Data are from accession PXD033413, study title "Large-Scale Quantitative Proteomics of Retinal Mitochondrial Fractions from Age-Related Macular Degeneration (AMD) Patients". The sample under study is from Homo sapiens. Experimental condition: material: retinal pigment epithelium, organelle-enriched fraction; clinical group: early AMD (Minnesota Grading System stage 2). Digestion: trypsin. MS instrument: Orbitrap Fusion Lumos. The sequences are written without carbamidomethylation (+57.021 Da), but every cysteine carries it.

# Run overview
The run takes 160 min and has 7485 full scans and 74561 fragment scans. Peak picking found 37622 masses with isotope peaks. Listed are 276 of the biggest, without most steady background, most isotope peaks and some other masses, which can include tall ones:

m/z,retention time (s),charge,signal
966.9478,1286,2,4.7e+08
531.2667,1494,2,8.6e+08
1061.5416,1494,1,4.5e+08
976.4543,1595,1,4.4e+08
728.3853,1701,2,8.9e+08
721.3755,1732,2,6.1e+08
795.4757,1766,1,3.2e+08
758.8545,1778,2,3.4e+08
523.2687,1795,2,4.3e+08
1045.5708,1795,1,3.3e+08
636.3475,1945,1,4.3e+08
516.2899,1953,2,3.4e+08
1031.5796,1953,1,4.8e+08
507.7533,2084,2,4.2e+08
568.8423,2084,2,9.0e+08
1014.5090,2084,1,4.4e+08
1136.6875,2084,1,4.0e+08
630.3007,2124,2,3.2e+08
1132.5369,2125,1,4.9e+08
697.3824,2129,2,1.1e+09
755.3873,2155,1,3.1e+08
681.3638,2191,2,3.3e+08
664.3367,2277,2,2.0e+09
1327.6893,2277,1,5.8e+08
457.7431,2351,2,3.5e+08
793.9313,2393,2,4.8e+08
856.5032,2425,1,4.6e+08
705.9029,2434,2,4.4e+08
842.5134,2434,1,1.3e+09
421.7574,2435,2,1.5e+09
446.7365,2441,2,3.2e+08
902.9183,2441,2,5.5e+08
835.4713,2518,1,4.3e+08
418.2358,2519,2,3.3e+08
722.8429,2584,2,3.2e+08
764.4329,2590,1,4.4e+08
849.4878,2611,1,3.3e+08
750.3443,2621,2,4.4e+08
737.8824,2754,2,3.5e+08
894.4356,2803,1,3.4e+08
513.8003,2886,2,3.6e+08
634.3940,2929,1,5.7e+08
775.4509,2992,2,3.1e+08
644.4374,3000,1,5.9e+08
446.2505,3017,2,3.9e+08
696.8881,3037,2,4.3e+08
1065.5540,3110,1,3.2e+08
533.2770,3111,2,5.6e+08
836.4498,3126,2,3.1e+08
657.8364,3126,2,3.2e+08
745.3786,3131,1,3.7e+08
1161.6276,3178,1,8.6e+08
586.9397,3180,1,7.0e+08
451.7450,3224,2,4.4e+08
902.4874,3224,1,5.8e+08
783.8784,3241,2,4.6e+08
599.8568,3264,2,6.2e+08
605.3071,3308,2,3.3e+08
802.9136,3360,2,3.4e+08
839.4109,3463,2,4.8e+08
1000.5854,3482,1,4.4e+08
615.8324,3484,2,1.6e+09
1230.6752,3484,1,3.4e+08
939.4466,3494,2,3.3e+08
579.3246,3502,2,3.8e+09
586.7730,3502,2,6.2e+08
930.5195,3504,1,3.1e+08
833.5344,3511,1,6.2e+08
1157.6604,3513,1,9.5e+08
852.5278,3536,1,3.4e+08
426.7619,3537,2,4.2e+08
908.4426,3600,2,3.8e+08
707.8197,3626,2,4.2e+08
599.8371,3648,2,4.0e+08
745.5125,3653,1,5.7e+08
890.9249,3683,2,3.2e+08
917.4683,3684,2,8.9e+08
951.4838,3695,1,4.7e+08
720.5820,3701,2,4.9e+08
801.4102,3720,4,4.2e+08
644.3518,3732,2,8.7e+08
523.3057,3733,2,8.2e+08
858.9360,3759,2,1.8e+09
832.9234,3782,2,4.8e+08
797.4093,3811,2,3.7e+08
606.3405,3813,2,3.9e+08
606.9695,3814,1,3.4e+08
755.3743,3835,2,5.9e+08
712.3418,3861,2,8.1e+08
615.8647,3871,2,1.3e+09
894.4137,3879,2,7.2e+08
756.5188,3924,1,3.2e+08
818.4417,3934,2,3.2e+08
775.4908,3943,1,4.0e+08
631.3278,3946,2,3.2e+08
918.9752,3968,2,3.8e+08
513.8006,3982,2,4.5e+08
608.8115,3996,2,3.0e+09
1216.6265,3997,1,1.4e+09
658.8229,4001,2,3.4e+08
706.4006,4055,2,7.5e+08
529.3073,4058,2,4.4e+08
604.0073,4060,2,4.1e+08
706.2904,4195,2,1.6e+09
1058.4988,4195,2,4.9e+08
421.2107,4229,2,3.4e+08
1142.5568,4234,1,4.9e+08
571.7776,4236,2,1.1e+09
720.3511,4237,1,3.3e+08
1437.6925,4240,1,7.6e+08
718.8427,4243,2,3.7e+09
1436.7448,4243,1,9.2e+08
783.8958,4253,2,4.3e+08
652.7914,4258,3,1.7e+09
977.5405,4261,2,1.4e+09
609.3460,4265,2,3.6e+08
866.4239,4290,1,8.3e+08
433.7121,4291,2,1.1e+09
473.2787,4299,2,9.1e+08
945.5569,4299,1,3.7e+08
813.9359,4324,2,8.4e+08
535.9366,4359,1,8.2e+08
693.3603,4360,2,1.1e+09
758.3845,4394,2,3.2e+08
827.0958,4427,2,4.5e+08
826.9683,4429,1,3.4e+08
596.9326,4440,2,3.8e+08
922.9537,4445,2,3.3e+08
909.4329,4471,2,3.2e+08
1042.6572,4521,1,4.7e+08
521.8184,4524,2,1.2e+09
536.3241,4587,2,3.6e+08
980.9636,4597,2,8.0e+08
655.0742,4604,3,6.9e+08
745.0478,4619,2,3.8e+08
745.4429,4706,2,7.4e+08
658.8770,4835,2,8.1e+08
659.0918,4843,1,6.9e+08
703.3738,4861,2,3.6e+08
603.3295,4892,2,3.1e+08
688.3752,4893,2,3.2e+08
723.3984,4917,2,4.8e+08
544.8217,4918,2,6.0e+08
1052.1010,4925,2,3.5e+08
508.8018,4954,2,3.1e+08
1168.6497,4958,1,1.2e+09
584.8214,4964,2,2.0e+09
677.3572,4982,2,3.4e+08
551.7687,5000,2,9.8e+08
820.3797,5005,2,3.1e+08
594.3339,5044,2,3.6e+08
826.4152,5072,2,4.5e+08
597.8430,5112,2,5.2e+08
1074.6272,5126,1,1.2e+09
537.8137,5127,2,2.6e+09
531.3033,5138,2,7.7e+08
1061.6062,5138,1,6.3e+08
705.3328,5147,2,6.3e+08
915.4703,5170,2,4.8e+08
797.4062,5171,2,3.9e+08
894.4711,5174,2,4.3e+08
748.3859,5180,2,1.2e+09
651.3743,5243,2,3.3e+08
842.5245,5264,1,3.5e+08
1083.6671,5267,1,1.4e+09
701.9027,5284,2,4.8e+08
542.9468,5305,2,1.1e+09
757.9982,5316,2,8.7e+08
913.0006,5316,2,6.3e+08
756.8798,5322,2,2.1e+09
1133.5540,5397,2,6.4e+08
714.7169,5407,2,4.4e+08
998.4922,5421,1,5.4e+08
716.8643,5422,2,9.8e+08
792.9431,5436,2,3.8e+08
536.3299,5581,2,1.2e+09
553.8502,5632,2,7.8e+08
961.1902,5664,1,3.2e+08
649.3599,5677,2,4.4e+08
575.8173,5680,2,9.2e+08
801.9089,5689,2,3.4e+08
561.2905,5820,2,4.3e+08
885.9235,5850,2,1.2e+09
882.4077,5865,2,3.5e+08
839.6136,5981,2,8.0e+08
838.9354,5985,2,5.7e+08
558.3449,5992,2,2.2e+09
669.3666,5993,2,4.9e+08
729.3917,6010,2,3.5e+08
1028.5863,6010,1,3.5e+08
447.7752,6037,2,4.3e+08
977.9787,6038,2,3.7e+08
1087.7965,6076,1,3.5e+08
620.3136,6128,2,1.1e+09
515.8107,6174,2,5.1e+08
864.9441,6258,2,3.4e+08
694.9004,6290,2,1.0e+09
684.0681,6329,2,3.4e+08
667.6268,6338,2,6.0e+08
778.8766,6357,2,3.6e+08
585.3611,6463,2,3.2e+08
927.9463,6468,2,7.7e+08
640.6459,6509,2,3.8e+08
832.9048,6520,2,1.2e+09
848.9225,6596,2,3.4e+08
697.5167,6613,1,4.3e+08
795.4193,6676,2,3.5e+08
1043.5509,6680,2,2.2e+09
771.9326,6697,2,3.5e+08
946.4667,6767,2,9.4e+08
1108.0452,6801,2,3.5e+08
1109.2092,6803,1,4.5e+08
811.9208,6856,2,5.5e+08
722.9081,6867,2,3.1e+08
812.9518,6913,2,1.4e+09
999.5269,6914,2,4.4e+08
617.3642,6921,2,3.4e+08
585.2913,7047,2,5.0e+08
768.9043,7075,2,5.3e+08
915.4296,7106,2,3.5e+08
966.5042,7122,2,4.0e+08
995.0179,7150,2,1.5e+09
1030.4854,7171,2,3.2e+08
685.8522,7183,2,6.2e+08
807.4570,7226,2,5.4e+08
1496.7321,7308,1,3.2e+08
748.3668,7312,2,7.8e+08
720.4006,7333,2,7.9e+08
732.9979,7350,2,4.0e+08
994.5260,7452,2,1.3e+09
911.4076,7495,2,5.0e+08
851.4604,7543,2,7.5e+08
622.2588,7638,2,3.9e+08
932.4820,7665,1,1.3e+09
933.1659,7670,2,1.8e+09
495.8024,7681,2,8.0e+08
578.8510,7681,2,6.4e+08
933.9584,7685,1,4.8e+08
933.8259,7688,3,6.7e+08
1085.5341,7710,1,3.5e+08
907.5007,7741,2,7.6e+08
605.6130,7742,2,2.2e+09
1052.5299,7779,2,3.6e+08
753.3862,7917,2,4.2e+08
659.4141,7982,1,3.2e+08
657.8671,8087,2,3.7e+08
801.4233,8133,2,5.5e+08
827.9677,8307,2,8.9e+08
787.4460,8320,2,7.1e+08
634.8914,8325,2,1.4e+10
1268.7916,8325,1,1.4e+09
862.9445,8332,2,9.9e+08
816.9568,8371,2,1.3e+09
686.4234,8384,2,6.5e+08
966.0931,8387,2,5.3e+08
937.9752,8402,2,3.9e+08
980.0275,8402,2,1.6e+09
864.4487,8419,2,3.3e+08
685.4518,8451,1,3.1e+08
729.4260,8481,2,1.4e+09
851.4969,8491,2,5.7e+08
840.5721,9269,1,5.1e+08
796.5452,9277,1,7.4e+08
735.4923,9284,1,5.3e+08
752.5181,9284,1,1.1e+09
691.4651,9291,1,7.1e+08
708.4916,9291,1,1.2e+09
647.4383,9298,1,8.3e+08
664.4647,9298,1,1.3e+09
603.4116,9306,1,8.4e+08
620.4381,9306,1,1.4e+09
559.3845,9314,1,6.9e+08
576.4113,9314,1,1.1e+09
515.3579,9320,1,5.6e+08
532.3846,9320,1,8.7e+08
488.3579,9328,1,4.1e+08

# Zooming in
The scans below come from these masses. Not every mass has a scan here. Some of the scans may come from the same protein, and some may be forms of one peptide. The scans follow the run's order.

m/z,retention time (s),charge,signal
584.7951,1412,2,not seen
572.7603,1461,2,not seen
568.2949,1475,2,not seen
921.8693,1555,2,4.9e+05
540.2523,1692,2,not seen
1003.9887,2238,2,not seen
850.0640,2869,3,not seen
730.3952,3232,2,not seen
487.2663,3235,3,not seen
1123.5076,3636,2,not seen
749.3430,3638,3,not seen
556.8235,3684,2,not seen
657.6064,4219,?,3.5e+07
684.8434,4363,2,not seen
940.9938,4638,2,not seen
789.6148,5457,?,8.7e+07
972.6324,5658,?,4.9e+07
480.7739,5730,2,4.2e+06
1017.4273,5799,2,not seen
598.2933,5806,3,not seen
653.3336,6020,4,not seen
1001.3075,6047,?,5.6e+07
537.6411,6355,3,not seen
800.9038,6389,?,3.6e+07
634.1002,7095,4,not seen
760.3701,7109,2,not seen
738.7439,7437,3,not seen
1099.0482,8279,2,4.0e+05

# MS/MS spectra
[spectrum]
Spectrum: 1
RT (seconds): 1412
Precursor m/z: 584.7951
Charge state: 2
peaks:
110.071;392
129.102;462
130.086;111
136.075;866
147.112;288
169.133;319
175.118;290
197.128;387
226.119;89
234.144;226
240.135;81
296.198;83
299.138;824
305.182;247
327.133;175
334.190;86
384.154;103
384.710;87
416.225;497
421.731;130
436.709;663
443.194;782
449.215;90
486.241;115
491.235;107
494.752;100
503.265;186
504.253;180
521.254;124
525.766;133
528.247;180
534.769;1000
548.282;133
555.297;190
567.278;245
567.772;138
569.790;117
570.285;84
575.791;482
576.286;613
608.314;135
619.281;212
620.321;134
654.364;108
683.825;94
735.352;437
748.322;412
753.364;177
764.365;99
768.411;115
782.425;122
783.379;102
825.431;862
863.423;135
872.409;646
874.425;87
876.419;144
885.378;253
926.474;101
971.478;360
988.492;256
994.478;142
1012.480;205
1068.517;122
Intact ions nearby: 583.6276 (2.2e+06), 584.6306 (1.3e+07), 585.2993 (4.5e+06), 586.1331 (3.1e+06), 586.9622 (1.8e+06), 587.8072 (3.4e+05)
Candidate peptides: {"YYGNVRPSGR": "99%"}
Fragment ions:
mz,ion
175.118,y1 +R
416.225,y4 +PSG
421.731,y8^2
503.265,y9^2 +Y
327.133,b2 +YY
384.154,b3 +G
753.364,b6 +NVR
994.478,b9 +PSG
555.297,y5-17
654.364,y6-17
768.411,y7-17
384.710,y7-17^2
825.431,y8-17
988.492,y9-17
494.752,y9-17^2
735.352,b6-18
299.138,a2
575.791,prec-18^2
576.286,prec-17^2
136.075,immonium Y
Likely co-fragmented peptide: LGIHEDSQNR/2 at m/z 584.79, with y4 504.253, y5 619.281, y6 748.322, y7 885.378

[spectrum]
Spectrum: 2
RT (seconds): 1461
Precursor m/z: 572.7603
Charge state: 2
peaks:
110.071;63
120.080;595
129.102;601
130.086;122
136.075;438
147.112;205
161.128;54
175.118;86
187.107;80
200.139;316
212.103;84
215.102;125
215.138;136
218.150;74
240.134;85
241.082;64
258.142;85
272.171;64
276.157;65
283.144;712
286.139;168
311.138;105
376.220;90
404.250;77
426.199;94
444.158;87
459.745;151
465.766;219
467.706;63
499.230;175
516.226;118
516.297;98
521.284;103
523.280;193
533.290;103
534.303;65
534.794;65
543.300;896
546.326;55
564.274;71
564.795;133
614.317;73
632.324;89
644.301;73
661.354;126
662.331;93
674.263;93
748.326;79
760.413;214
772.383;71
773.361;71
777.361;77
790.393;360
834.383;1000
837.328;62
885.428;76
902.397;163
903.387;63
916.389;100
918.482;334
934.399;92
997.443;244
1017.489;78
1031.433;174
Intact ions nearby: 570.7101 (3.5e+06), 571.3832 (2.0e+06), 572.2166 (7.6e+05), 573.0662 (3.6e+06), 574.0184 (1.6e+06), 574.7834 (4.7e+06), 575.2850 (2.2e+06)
Candidate peptides: no reliable match

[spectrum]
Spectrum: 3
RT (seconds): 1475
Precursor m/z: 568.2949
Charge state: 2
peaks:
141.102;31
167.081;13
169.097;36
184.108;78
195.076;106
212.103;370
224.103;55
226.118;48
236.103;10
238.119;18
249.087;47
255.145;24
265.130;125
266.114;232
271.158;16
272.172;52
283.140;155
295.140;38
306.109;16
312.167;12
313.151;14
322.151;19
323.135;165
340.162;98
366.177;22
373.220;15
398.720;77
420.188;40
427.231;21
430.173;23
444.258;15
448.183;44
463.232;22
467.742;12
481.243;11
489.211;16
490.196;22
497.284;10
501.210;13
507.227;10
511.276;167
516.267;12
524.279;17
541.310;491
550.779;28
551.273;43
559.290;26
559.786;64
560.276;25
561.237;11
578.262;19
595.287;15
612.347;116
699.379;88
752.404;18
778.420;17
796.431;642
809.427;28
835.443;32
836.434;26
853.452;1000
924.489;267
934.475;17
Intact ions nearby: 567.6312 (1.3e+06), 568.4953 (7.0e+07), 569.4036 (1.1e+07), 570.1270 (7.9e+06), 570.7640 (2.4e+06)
Candidate peptides: {"NPAGPSAPATPR": "99%"}
Fragment ions:
mz,ion
272.172,y2 +PR
373.220,y3 +T
444.258,y4 +A
541.310,y5 +P
612.347,y6 +A
699.379,y7 +S
796.431,y8 +P
398.720,y8^2
853.452,y9 +G
427.231,y9^2
924.489,y10 +A
511.276,y11^2 +P
212.103,b2 +NP
283.140,b3 +A
340.162,b4 +G
595.287,b7 +PSA
524.279,y5-17
778.420,y8-18
835.443,y9-18
836.434,y9-17
195.076,b2-17
265.130,b3-18
266.114,b3-17
322.151,b4-18
323.135,b4-17
420.188,b5-17
578.262,b7-17
184.108,a2
255.145,a3
312.167,a4
559.290,prec-18^2
559.786,prec-17^2
141.102,int(PA-28)
169.097,int(PA)
226.118,int(PAG)
313.151,int(AGPS)
481.243,int(PAGPSA)

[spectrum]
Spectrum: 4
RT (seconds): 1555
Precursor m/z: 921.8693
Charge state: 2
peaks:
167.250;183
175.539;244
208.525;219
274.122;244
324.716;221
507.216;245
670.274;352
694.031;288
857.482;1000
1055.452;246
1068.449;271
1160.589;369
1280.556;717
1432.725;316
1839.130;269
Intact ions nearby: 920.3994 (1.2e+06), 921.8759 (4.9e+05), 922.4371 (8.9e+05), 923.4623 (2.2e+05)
Candidate peptides: {"ICECPDGFHGPHCEK": "60%"}
Fragment ions:
mz,ion
1068.449,y9
1280.556,y11 +PD
274.122,b2 +IC

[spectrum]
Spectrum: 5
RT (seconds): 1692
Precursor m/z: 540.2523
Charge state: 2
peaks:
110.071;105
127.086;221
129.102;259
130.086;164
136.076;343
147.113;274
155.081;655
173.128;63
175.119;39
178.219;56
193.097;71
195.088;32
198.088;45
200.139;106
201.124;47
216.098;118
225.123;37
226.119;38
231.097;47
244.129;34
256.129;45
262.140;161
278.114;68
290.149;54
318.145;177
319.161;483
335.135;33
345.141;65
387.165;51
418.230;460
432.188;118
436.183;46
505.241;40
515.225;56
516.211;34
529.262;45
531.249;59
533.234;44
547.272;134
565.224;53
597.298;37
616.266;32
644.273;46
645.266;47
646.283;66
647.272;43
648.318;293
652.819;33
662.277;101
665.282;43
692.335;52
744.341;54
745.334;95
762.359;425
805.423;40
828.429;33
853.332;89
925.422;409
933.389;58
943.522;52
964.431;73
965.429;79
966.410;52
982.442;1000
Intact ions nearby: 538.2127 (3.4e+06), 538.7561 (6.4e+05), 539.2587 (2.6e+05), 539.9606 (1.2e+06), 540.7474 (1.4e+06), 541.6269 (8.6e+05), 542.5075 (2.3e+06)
Candidate peptides: {"PGYNTEVGDK": "99%"}
Fragment ions:
mz,ion
147.113,y1 +K
262.140,y2 +D
319.161,y3 +G
418.230,y4 +V
547.272,y5 +E
648.318,y6 +T
762.359,y7 +N
925.422,y8 +Y
982.442,y9 +G
155.081,b2 +PG
318.145,b3 +Y
432.188,b4 +N
533.234,b5 +T
662.277,b6 +E
933.389,b9 +VGD
129.102,y1-18
130.086,y1-17
244.129,y2-18
529.262,y5-18
745.334,y7-17
964.431,y9-18
965.429,y9-17
515.225,b5-18
516.211,b5-17
644.273,b6-18
127.086,a2
290.149,a3
505.241,a5
531.249,prec-18^2
198.088,int(NT-18)
216.098,int(NT)
231.097,int(TE)
278.114,int(YN)
335.135,int(GYN)
345.141,int(NTE)
436.183,int(GYNT)
136.076,immonium Y

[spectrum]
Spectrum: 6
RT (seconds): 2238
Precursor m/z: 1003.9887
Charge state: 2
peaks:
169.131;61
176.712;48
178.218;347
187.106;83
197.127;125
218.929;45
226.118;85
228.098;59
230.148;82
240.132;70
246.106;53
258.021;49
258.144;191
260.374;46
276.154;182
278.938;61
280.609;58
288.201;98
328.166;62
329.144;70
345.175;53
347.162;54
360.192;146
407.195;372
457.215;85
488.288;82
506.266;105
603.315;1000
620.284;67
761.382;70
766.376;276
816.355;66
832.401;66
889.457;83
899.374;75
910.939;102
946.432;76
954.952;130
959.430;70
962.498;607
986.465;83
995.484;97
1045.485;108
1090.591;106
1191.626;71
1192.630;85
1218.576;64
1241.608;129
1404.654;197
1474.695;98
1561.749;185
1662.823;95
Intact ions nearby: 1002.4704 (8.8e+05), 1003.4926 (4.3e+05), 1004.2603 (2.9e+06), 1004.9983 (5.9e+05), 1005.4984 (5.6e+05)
Candidate peptides: {"VSGTTSN[Ammonia-loss]GETKPVYPVMEK": "70%"}
Fragment ions:
mz,ion
276.154,y2 +EK
407.195,y3 +M
506.266,y4 +V
603.315,y5 +P
766.376,y6 +Y
962.498,y8 +PV
1090.591,y9 +K
1191.626,y10 +T
1474.695,y13 +N[Ammonia-loss]GE
1561.749,y14 +S
1662.823,y15 +T
910.939,y17^2 +GT
187.106,b2 +VS
345.175,b4 +GT
1045.485,b11
1241.608,b13 +PV
1404.654,b14 +Y
258.144,y2-18
226.118,b3-18
899.374,b10-18
995.484,prec-17^2
169.131,int(PV-28)
197.127,int(PV)
228.098,int(SGT-18)
230.148,int(TK)
246.106,int(SGT)
328.166,int(PVM)
360.192,int(PVY)
488.288,int(KPVY)
1192.630,y10 isotope

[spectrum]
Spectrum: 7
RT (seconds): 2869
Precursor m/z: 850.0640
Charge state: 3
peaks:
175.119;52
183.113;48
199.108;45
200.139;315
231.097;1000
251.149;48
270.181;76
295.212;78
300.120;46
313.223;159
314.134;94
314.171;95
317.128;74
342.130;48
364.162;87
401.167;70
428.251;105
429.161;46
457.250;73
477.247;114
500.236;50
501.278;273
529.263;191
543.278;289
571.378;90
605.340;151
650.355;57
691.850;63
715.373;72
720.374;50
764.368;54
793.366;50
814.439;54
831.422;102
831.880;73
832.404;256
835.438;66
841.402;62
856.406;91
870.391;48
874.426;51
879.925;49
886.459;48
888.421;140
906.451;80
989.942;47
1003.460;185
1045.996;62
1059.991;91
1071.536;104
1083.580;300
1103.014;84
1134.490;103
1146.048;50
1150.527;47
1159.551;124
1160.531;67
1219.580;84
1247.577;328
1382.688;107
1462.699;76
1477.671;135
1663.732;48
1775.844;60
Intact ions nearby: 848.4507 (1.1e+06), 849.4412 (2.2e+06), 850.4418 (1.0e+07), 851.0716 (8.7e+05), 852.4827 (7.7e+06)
Candidate peptides: {"AKIDDPTDSKPEDWDKPEHIPD": "90%"}
Fragment ions:
mz,ion
231.097,y2 +PD
835.438,y7
1477.671,y12
1003.460,y17^2
200.139,b2 +AK
313.223,b3 +I
428.251,b4 +D
543.278,b5 +D
856.406,b8 +PTD
1071.536,b10 +SK
1103.014,b19^2
1159.551,b20^2 +I
183.113,b2-17
295.212,b3-18
314.134,int(DPT)
342.130,int(PED)
364.162,int(PEH)
401.167,int(PTDS)
429.161,int(DDPT)
477.247,int(PEHI)
529.263,int(PTDSK)

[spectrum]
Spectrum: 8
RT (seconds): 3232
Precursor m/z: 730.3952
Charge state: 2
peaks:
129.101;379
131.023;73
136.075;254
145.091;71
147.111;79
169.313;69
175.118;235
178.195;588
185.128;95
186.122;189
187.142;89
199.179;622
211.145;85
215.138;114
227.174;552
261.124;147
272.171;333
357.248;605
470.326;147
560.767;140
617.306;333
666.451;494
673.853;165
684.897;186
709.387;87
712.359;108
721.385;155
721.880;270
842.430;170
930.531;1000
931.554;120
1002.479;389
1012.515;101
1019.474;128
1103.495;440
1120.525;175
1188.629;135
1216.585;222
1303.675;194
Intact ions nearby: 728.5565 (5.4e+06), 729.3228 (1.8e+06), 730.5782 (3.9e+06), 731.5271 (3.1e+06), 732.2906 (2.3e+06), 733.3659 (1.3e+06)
Candidate peptides: {"LLLTCCSALRPR": "99%"}
Fragment ions:
mz,ion
175.118,y1 +R
272.171,y2 +P
1019.474,y8
1120.525,y9 +T
560.767,y9^2
617.306,y10^2 +L
673.853,y11^2 +L
227.174,b2 +LL
1188.629,b10
842.430,y7-17
1103.495,y9-17
1216.585,y10-17
199.179,a2
721.385,prec-18^2
721.880,prec-17^2
185.128,int(AL)
187.142,int(LT-28)
215.138,int(LT)

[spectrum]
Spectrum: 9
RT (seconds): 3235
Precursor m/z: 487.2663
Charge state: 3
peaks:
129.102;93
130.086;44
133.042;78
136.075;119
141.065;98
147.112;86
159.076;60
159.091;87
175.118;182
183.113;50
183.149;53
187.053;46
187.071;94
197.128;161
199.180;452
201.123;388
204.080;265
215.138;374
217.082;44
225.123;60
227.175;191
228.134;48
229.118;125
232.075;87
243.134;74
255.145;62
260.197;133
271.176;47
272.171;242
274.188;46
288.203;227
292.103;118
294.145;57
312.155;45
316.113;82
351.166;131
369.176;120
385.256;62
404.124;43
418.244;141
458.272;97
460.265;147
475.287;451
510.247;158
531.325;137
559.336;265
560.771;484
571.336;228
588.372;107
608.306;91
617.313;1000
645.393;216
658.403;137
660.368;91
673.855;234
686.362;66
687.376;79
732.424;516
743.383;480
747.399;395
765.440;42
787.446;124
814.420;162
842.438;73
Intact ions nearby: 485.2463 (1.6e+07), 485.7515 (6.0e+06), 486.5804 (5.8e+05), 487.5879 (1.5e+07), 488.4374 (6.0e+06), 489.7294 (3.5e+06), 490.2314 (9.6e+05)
Same neutral mass as scan 8, in a different charge state and at about the same time. The peaks in common include scan 8's b2, y1, y2, y9^2, y10^2 and y11^2.
Candidate peptides: {"LLLTCCSALRPR": "99%"}
Fragment ions:
mz,ion
175.118,y1 +R
272.171,y2 +P
510.247,y8^2
560.771,y9^2 +T
617.313,y10^2 +L
673.855,y11^2 +L
227.175,b2 +LL
255.145,y2-17
608.306,y10-18^2
199.180,a2
133.042,immonium C(cam)
Likely co-fragmented peptide: ELSGLGSALK/2 at m/z 487.78, with y1 147.112, b2 243.134, y2 260.197, y5 475.287, y6 588.372, y7 645.393, y8 732.424

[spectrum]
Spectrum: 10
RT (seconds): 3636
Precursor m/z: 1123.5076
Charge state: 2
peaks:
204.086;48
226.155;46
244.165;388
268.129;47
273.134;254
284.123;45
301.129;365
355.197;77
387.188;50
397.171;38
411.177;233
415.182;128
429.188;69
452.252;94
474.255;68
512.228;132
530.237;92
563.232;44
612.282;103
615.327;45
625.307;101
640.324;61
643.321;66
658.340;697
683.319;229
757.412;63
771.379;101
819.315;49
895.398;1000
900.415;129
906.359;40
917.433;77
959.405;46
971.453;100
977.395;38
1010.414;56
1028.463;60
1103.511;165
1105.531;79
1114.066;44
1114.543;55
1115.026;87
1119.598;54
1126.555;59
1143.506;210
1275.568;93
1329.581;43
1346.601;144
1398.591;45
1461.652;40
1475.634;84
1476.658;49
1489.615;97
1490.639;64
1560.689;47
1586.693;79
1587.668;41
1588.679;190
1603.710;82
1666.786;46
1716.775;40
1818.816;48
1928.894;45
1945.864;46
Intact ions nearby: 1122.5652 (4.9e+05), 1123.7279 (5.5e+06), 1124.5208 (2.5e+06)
Candidate peptides: {"HYQTIQEAGDWCVPSTEPK": "99%"}
Fragment ions:
mz,ion
244.165,y2 +PK
474.255,y4 +TE
658.340,y6 +PS
757.412,y7 +V
917.433,y8 +C
1103.511,y9 +W
1275.568,y11 +GD
1346.601,y12 +A
1475.634,y13 +E
1603.710,y14 +Q
1716.775,y15 +I
1945.864,y17 +QT
301.129,b2 +HY
429.188,b3 +Q
530.237,b4 +T
643.321,b5 +I
771.379,b6 +Q
900.415,b7 +E
971.453,b8 +A
1028.463,b9 +G
1143.506,b10 +D
1329.581,b11 +W
1489.615,b12 +C
1588.679,b13 +V
226.155,y2-18
355.197,y3-18
640.324,y6-18
1586.693,y14-17
1928.894,y17-17
411.177,b3-18
512.228,b4-18
625.307,b5-18
273.134,a2
615.327,a5
1560.689,a13
415.182,int(PSTE)

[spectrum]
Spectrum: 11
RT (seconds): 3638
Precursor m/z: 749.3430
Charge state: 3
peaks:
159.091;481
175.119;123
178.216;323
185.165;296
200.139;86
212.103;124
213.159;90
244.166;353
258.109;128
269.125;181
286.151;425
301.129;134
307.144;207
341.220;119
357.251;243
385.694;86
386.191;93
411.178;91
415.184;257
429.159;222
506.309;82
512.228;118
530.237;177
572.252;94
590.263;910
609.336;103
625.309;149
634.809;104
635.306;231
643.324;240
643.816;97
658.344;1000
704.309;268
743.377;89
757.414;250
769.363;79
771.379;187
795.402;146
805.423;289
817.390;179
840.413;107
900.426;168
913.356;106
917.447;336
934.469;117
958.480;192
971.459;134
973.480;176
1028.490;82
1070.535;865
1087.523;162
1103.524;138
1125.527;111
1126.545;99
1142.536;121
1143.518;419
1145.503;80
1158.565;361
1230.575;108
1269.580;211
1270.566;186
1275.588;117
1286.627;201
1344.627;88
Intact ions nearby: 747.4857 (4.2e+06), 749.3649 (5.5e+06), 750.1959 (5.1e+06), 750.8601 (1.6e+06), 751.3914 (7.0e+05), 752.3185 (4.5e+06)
Same neutral mass as scan 10, at another charge and at about the same time. Recurring here: that scan's b8, b10, y2, y6, y7, y8, y9 and y11.
Candidate peptides: {"HYQTIQEAGDWCVPSTEPK": "99%"}
Fragment ions:
mz,ion
244.166,y2 +PK
658.344,y6
757.414,y7 +V
917.447,y8 +C
1103.524,y9 +W
1275.588,y11 +GD
301.129,b2 +HY
530.237,b4 +QT
643.324,b5 +I
771.379,b6 +Q
386.191,b6^2
900.426,b7 +E
971.459,b8 +A
1028.490,b9 +G
1143.518,b10 +D
572.252,b10^2
411.178,b3-18
512.228,b4-18
625.309,b5-18
258.109,int(EAG)
415.184,int(PSTE)
159.091,immonium W

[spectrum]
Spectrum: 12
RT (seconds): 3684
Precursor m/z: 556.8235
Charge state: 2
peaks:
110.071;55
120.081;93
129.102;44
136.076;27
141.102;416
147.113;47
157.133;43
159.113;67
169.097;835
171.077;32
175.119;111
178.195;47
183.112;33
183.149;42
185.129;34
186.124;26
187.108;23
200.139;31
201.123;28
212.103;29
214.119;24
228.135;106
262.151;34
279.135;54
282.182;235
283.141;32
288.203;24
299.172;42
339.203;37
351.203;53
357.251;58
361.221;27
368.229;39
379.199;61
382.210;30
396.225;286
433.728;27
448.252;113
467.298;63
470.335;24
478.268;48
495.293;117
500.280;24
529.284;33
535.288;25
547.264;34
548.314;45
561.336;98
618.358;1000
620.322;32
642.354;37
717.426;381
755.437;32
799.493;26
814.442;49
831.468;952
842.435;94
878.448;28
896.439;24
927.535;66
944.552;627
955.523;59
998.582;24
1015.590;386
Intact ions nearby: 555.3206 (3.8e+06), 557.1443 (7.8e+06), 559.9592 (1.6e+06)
Candidate peptides: {"PAINVGLSVSR": "90%", "LANPVTTIQR": "5%"}
Fragment ions, taking the likeliest candidate:
mz,ion
175.119,y1 +R
262.151,y2 +S
361.221,y3 +V
448.252,y4 +S
561.336,y5 +L
618.358,y6 +G
717.426,y7 +V
831.468,y8 +N
944.552,y9 +I
1015.590,y10 +A
169.097,b2 +PA
282.182,b3 +I
396.225,b4 +N
495.293,b5 +V
814.442,y8-17
927.535,y9-17
379.199,b4-17
478.268,b5-17
535.288,b6-17
141.102,a2
368.229,a4
467.298,a5
548.314,prec-17^2
157.133,int(AI-28)
159.113,int(SV-28)
183.112,int(LS-18)
185.129,int(AI)
186.124,int(NV-28)
187.108,int(SV)
200.139,int(IN-28)
201.123,int(LS)
214.119,int(NV)
228.135,int(IN)
299.172,int(AIN)

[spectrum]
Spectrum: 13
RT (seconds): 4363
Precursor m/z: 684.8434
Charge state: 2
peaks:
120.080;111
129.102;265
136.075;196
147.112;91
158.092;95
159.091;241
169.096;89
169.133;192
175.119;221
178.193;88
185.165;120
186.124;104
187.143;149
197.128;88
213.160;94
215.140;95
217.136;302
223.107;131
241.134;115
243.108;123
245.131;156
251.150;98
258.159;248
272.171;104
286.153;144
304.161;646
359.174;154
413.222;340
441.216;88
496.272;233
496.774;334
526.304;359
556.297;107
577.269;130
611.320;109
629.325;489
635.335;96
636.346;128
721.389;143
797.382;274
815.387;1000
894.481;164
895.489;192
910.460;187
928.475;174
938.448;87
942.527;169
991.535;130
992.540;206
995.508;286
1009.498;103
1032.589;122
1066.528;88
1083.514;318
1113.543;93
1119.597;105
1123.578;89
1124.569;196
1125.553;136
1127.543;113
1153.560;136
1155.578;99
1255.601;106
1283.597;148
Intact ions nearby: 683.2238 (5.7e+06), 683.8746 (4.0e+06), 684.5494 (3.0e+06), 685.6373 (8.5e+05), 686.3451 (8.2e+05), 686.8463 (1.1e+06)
Candidate peptides: {"IMETFKIDSER": "95%"}
Fragment ions:
mz,ion
175.119,y1 +R
304.161,y2 +E
894.481,y7
995.508,y8 +T
1124.569,y9 +E
1255.601,y10 +M
245.131,b2 +IM
158.092,y1-17
286.153,y2-18
217.136,a2
120.080,immonium F

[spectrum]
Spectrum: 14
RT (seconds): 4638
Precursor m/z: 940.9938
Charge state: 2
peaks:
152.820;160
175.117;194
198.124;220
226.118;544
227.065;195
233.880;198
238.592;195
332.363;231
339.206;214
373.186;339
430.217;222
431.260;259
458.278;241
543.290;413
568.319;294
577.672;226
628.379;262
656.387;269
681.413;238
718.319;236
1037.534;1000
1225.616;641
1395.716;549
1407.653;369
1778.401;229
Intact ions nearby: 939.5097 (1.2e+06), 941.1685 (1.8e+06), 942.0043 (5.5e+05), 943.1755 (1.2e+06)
Candidate peptides: {"LPQFGISTPGSDLHVNAK": "90%"}
Fragment ions:
mz,ion
431.260,y4
568.319,y5 +H
681.413,y6 +L
1037.534,y10
1225.616,y12 +ST
1395.716,y14 +GI
339.206,b3 +LPQ
543.290,b5 +FG
198.124,int(PQ-28)
226.118,int(PQ)
373.186,int(PQF)

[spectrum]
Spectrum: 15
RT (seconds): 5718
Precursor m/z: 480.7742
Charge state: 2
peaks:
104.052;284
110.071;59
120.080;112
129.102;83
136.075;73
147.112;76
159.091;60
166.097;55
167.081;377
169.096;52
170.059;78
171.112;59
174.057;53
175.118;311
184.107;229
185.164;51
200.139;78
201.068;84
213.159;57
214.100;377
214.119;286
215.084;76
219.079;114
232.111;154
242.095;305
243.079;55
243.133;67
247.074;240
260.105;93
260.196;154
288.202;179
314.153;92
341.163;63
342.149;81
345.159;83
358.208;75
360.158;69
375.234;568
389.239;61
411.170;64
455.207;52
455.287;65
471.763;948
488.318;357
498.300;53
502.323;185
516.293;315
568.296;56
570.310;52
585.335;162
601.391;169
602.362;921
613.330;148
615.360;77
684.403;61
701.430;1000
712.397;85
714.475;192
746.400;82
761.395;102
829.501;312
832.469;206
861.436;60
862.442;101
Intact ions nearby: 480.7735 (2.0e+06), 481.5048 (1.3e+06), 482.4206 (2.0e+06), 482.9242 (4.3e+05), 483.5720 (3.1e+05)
Candidate peptides: {"MDLVLELK": "99%"}
Fragment ions:
mz,ion
147.112,y1 +K
260.196,y2 +L
389.239,y3 +E
502.323,y4 +L
601.391,y5 +V
714.475,y6 +L
829.501,y7 +D
247.074,b2 +MD
360.158,b3 +L
129.102,y1-18
342.149,b3-18
219.079,a2
455.287,int(LVLE)
104.052,immonium M

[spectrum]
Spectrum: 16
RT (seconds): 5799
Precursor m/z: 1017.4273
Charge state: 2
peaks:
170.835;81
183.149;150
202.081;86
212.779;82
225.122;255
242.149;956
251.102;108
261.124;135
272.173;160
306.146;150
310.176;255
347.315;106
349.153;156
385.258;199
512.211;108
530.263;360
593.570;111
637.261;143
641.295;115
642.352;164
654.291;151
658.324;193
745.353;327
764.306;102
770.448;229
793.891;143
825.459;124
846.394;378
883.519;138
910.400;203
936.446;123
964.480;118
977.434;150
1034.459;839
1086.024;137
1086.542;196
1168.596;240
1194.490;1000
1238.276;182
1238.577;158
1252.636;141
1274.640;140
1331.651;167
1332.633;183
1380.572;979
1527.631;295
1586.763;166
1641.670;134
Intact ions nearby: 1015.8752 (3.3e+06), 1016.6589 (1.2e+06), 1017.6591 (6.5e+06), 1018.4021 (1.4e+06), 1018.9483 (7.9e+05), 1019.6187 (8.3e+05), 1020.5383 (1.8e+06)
Candidate peptides: {"AAYSNFWCGMTSQGYYK": "99%"}
Fragment ions:
mz,ion
310.176,y2 +YK
530.263,y4 +GY
658.324,y5 +Q
745.353,y6 +S
846.394,y7 +T
977.434,y8 +M
1034.459,y9 +G
1194.490,y10 +C
1380.572,y11 +W
1527.631,y12 +F
1641.670,y13 +N
306.146,b3 +AAY
654.291,b6 +SNF
641.295,y5-17
637.261,b6-17
202.081,int(SN)
251.102,int(YS)
349.153,int(SNF)
512.211,int(YSNF)

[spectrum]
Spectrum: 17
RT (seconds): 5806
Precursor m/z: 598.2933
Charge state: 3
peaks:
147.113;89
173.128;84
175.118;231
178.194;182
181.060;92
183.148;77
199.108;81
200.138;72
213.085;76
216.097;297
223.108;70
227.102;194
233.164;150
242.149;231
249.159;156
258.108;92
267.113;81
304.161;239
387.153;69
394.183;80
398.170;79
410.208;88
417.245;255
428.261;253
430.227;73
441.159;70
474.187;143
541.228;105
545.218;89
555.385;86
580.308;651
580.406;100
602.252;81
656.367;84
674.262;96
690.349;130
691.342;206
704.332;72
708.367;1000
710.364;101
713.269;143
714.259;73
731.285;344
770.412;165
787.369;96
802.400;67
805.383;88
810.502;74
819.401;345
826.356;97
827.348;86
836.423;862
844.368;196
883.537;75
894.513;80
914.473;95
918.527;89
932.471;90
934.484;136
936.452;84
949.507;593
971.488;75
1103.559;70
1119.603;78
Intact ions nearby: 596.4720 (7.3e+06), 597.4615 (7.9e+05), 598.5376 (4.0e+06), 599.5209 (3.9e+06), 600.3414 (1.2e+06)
Candidate peptides: {"SQEEAEGILQQYIER": "99%"}
Fragment ions:
mz,ion
175.118,y1 +R
304.161,y2 +E
417.245,y3 +I
580.308,y4 +Y
708.367,y5 +Q
836.423,y6 +Q
949.507,y7 +L
1119.603,y9 +GI
216.097,b2 +SQ
474.187,b4 +EE
545.218,b5 +A
674.262,b6 +E
731.285,b7 +G
844.368,b8 +I
690.349,y5-18
691.342,y5-17
819.401,y6-17
713.269,b7-18
714.259,b7-17
826.356,b8-18
827.348,b8-17
242.149,int(LQ)
258.108,int(QE)
387.153,int(QEE)

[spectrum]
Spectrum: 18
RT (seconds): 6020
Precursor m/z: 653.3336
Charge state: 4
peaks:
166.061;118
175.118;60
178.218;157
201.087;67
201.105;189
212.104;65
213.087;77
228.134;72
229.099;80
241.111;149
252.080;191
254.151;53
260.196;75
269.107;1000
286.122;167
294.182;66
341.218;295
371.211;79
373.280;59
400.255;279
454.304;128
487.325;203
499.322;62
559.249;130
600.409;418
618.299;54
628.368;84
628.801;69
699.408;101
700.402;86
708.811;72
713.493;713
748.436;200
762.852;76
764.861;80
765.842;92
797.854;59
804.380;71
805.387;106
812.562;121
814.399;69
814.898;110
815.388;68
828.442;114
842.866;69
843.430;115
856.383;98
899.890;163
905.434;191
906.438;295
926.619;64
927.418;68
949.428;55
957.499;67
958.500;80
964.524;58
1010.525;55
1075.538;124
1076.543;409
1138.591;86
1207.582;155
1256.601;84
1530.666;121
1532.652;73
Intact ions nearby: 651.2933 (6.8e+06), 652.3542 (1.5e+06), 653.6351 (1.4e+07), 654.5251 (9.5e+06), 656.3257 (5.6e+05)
Candidate peptides: {"MHPDLSPHLHTEECNVLINLLK": "90%"}
Fragment ions:
mz,ion
260.196,y2 +LK
373.280,y3 +L
487.325,y4 +N
600.409,y5 +I
713.493,y6 +L
812.562,y7 +V
269.107,b2 +MH
762.852,b13^2
842.866,b14^2 +C
899.890,b15^2 +N
949.428,b16^2 +V
241.111,a2
341.218,int(LIN)
454.304,int(LINL)
Likely co-fragmented peptide: SPGELAWDAAEEAEVPGVK/3 at m/z 652.32, with y4 400.255, y5 499.322, y6 628.368, y7 699.408, b8 856.383, b9 927.418

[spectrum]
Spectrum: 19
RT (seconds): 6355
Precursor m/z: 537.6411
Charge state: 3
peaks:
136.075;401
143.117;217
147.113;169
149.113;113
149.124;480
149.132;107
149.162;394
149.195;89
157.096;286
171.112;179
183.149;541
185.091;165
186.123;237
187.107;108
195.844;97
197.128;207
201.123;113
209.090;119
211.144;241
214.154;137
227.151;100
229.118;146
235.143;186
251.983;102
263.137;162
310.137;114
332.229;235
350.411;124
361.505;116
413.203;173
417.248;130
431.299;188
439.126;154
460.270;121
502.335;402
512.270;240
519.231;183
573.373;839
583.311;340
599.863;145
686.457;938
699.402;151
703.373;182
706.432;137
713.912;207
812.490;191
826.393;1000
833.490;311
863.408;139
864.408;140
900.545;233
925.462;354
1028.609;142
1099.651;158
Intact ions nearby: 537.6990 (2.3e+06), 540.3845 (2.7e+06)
Candidate peptides: {"SPVEVAQDVLAAVGKK": "99%"}
Fragment ions:
mz,ion
147.113,y1 +K
332.229,y3 +GK
431.299,y4 +V
502.335,y5 +A
573.373,y6 +A
686.457,y7 +L
900.545,y9 +DV
1028.609,y10 +Q
1099.651,y11 +A
599.863,y12^2 +V
713.912,y14^2 +VE
185.091,b2 +SP
413.203,b4 +VE
512.270,b5 +V
583.311,b6 +A
826.393,b8 +QD
925.462,b9 +V
157.096,a2
143.117,int(VA-28)
171.112,int(VA)
186.123,int(GK)
197.128,int(PV)
201.123,int(VE-28)
229.118,int(VE)

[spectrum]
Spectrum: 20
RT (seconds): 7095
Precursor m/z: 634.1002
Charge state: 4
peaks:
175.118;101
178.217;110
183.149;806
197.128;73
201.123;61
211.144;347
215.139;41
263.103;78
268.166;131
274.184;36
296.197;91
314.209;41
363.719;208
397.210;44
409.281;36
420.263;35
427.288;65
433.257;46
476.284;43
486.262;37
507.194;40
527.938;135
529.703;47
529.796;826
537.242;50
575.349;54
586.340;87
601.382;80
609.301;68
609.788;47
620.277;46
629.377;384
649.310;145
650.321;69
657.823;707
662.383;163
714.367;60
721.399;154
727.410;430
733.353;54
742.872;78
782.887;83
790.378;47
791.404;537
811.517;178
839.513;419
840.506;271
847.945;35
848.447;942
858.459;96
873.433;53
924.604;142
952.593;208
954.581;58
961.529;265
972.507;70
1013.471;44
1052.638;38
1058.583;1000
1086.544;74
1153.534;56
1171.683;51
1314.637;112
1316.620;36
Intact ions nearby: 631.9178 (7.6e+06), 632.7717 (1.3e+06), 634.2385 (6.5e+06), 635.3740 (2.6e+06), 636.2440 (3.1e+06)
Candidate peptides: {"YRIPVPILPGLPMNNHGNYIVR": "99%"}
Fragment ions:
mz,ion
175.118,y1 +R
274.184,y2 +V
721.399,y6
858.459,y7 +H
972.507,y8 +N
1086.544,y9 +N
609.301,y10^2 +M
1314.637,y11 +P
657.823,y11^2
714.367,y12^2 +L
742.872,y13^2 +G
791.404,y14^2 +P
527.938,y14^3
847.945,y15^2 +L
433.257,b3 +YRI
629.377,b5 +PV
363.719,b6^2 +P
839.513,b7 +I
420.263,b7^2
952.593,b8 +L
649.310,y11-17^2
782.887,y14-17^2
601.382,b11-18^2
811.517,a7
924.604,a8
268.166,int(LPG)

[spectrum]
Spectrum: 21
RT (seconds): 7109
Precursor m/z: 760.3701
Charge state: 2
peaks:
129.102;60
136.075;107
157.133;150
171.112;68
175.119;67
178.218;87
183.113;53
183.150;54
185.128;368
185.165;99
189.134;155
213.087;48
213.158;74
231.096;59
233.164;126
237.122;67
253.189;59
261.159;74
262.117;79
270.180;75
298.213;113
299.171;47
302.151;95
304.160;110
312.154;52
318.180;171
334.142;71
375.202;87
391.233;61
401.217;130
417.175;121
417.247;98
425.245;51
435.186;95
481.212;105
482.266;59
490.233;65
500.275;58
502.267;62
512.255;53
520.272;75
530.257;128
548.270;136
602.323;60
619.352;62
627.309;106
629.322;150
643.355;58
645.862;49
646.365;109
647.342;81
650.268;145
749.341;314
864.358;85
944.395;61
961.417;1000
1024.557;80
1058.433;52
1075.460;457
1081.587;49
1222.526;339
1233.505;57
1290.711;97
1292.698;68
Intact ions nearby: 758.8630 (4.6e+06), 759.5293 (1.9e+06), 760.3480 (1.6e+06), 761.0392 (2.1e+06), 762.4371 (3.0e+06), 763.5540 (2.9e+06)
Candidate peptides: {"LALFNPDVCWDR[Methyl]": "70%", "LALFNPDVCWD[Methyl]R": "15%"}
Fragment ions, taking the likeliest candidate:
mz,ion
189.134,y1 +R[Methyl]
304.160,y2 +D
650.268,y4 +CW
749.341,y5 +V
864.358,y6 +D
961.417,y7 +P
481.212,y7^2
1075.460,y8 +N
1222.526,y9 +F
185.128,b2 +LA
298.213,b3 +L
944.395,y7-17
1058.433,y8-17
157.133,a2
213.087,int(PD)
233.164,int(LF-28)
261.159,int(LF)
262.117,int(FN)
312.154,int(PDV)
375.202,int(LFN)

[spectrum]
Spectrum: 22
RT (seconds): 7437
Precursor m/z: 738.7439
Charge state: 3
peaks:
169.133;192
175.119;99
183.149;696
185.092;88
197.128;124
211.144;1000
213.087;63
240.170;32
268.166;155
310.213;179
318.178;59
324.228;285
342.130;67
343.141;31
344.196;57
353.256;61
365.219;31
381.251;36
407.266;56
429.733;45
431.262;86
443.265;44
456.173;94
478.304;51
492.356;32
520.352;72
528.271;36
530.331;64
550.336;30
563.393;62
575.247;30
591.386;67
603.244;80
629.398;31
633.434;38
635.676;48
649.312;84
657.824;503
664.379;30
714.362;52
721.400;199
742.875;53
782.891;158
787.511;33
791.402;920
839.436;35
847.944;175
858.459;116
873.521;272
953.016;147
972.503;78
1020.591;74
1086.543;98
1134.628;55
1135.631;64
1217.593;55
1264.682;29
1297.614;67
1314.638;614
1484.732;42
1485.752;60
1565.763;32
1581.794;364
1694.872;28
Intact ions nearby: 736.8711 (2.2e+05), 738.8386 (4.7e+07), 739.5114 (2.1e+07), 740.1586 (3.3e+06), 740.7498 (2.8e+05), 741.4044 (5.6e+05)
Compared with scan 20, the neutral mass is about 319.16 Da lighter. The peaks in common include that scan's y8, y9, y11, y11^2, y12^2, y13^2, y14^2 and y15^2. Shifted by that mass: that scan's b5 to 310.213 (b3 here), b7 to 520.352 (b5 here), b8 to 633.434 (b6 here).
Candidate peptides: {"IPVPILPGLPMNNHGNYIVR": "99%"}
Fragment ions:
mz,ion
175.119,y1 +R
550.336,y4 +YIV
664.379,y5 +N
721.400,y6 +G
858.459,y7 +H
429.733,y7^2
972.503,y8 +N
1086.543,y9 +N
1217.593,y10 +M
1314.638,y11 +P
657.824,y11^2
714.362,y12^2 +L
1484.732,y13 +G
742.875,y13^2
1581.794,y14 +P
791.402,y14^2
1694.872,y15 +L
847.944,y15^2
953.016,y17^2 +PI
635.676,y17^3
211.144,b2 +IP
310.213,b3 +V
407.266,b4 +P
520.352,b5 +I
633.434,b6 +L
787.511,b8 +PG
1297.614,y11-17
649.312,y11-17^2
782.891,y14-17^2
839.436,y15-17^2
183.149,a2
492.356,a5
169.133,int(PV-28)
197.128,int(PV)
268.166,int(LPG)
324.228,int(PIL)
343.141,int(PMN)
365.219,int(PGLP)
381.251,int(ILPG)
478.304,int(PILPG)
591.386,int(PILPGL)
Likely co-fragmented peptide: DPENFPFVVLGNK/2 at m/z 738.38, with b2 213.087, y3 318.178, b3 342.130, y4 431.262, b4 456.173, y5 530.331, b5 603.244, y6 629.398, y8 873.521, y9 1020.591, y10 1134.628

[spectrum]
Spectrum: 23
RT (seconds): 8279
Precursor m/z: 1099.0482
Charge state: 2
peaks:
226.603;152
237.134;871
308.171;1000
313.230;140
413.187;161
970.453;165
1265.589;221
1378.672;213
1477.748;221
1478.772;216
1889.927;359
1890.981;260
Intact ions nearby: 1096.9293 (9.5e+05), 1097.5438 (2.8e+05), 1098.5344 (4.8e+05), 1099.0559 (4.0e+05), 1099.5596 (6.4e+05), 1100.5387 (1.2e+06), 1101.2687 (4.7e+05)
Candidate peptides: {"VHAPWEVLCTYAEIMHIK": "90%"}
Fragment ions:
mz,ion
1265.589,y10
1378.672,y11 +L
1477.748,y12 +V
1889.927,y15 +PWE
237.134,b2 +VH
308.171,b3 +A

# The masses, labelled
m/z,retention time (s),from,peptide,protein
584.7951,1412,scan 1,YYGNVRPSGR,ITPR1
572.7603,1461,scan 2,no label,-
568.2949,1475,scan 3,NPAGPSAPATPR,SLC6A13
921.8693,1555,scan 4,ICECPDGFHGPHCEK (uncertain),"WIF1, if the peptide is right"
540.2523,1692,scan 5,PGYNTEVGDK,NDUFA10
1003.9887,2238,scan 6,VSGTTSN[Ammonia-loss]GETKPVYPVMEK (uncertain),"SLC6A13, if the peptide is right"
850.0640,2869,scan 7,AKIDDPTDSKPEDWDKPEHIPD,CALR
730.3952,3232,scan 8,LLLTCCSALRPR,TMEM176A
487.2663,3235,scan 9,LLLTCCSALRPR,TMEM176A
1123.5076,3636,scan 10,HYQTIQEAGDWCVPSTEPK,PDK2
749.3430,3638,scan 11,HYQTIQEAGDWCVPSTEPK,PDK2
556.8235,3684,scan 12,PAINVGLSVSR,ATP5F1A
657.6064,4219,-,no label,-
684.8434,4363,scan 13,IMETFKIDSER,PCDH18
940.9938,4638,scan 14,LPQFGISTPGSDLHVNAK,AHNAK
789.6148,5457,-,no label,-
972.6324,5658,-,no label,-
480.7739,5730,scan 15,MDLVLELK,ITPR1
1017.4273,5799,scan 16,AAYSNFWCGMTSQGYYK,COLGALT1
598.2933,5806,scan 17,SQEEAEGILQQYIER,LIMCH1
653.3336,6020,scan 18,MHPDLSPHLHTEECNVLINLLK,CMC2
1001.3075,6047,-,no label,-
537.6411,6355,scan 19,SPVEVAQDVLAAVGKK,DHRS7B
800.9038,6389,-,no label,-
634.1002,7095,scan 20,YRIPVPILPGLPMNNHGNYIVR,ETFDH
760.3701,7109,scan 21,LALFNPDVCWDR[Methyl] (site uncertain),NDUFA4
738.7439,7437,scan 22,IPVPILPGLPMNNHGNYIVR,ETFDH
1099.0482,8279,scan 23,VHAPWEVLCTYAEIMHIK,ANO6

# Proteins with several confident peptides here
- Scans 1 and 15: 2 peptides of Inositol 1,4,5-trisphosphate-gated calcium channel ITPR1 (ITPR1, Q14643). These scans cover residues 1752-1761 and 2090-2097 of its 2758 residues.
- Scans 20 and 22: 2 peptides of Electron transfer flavoprotein-ubiquinone oxidoreductase, mitochondrial (ETFDH, Q16134). These scans cover residues 154-175 of its 617 residues.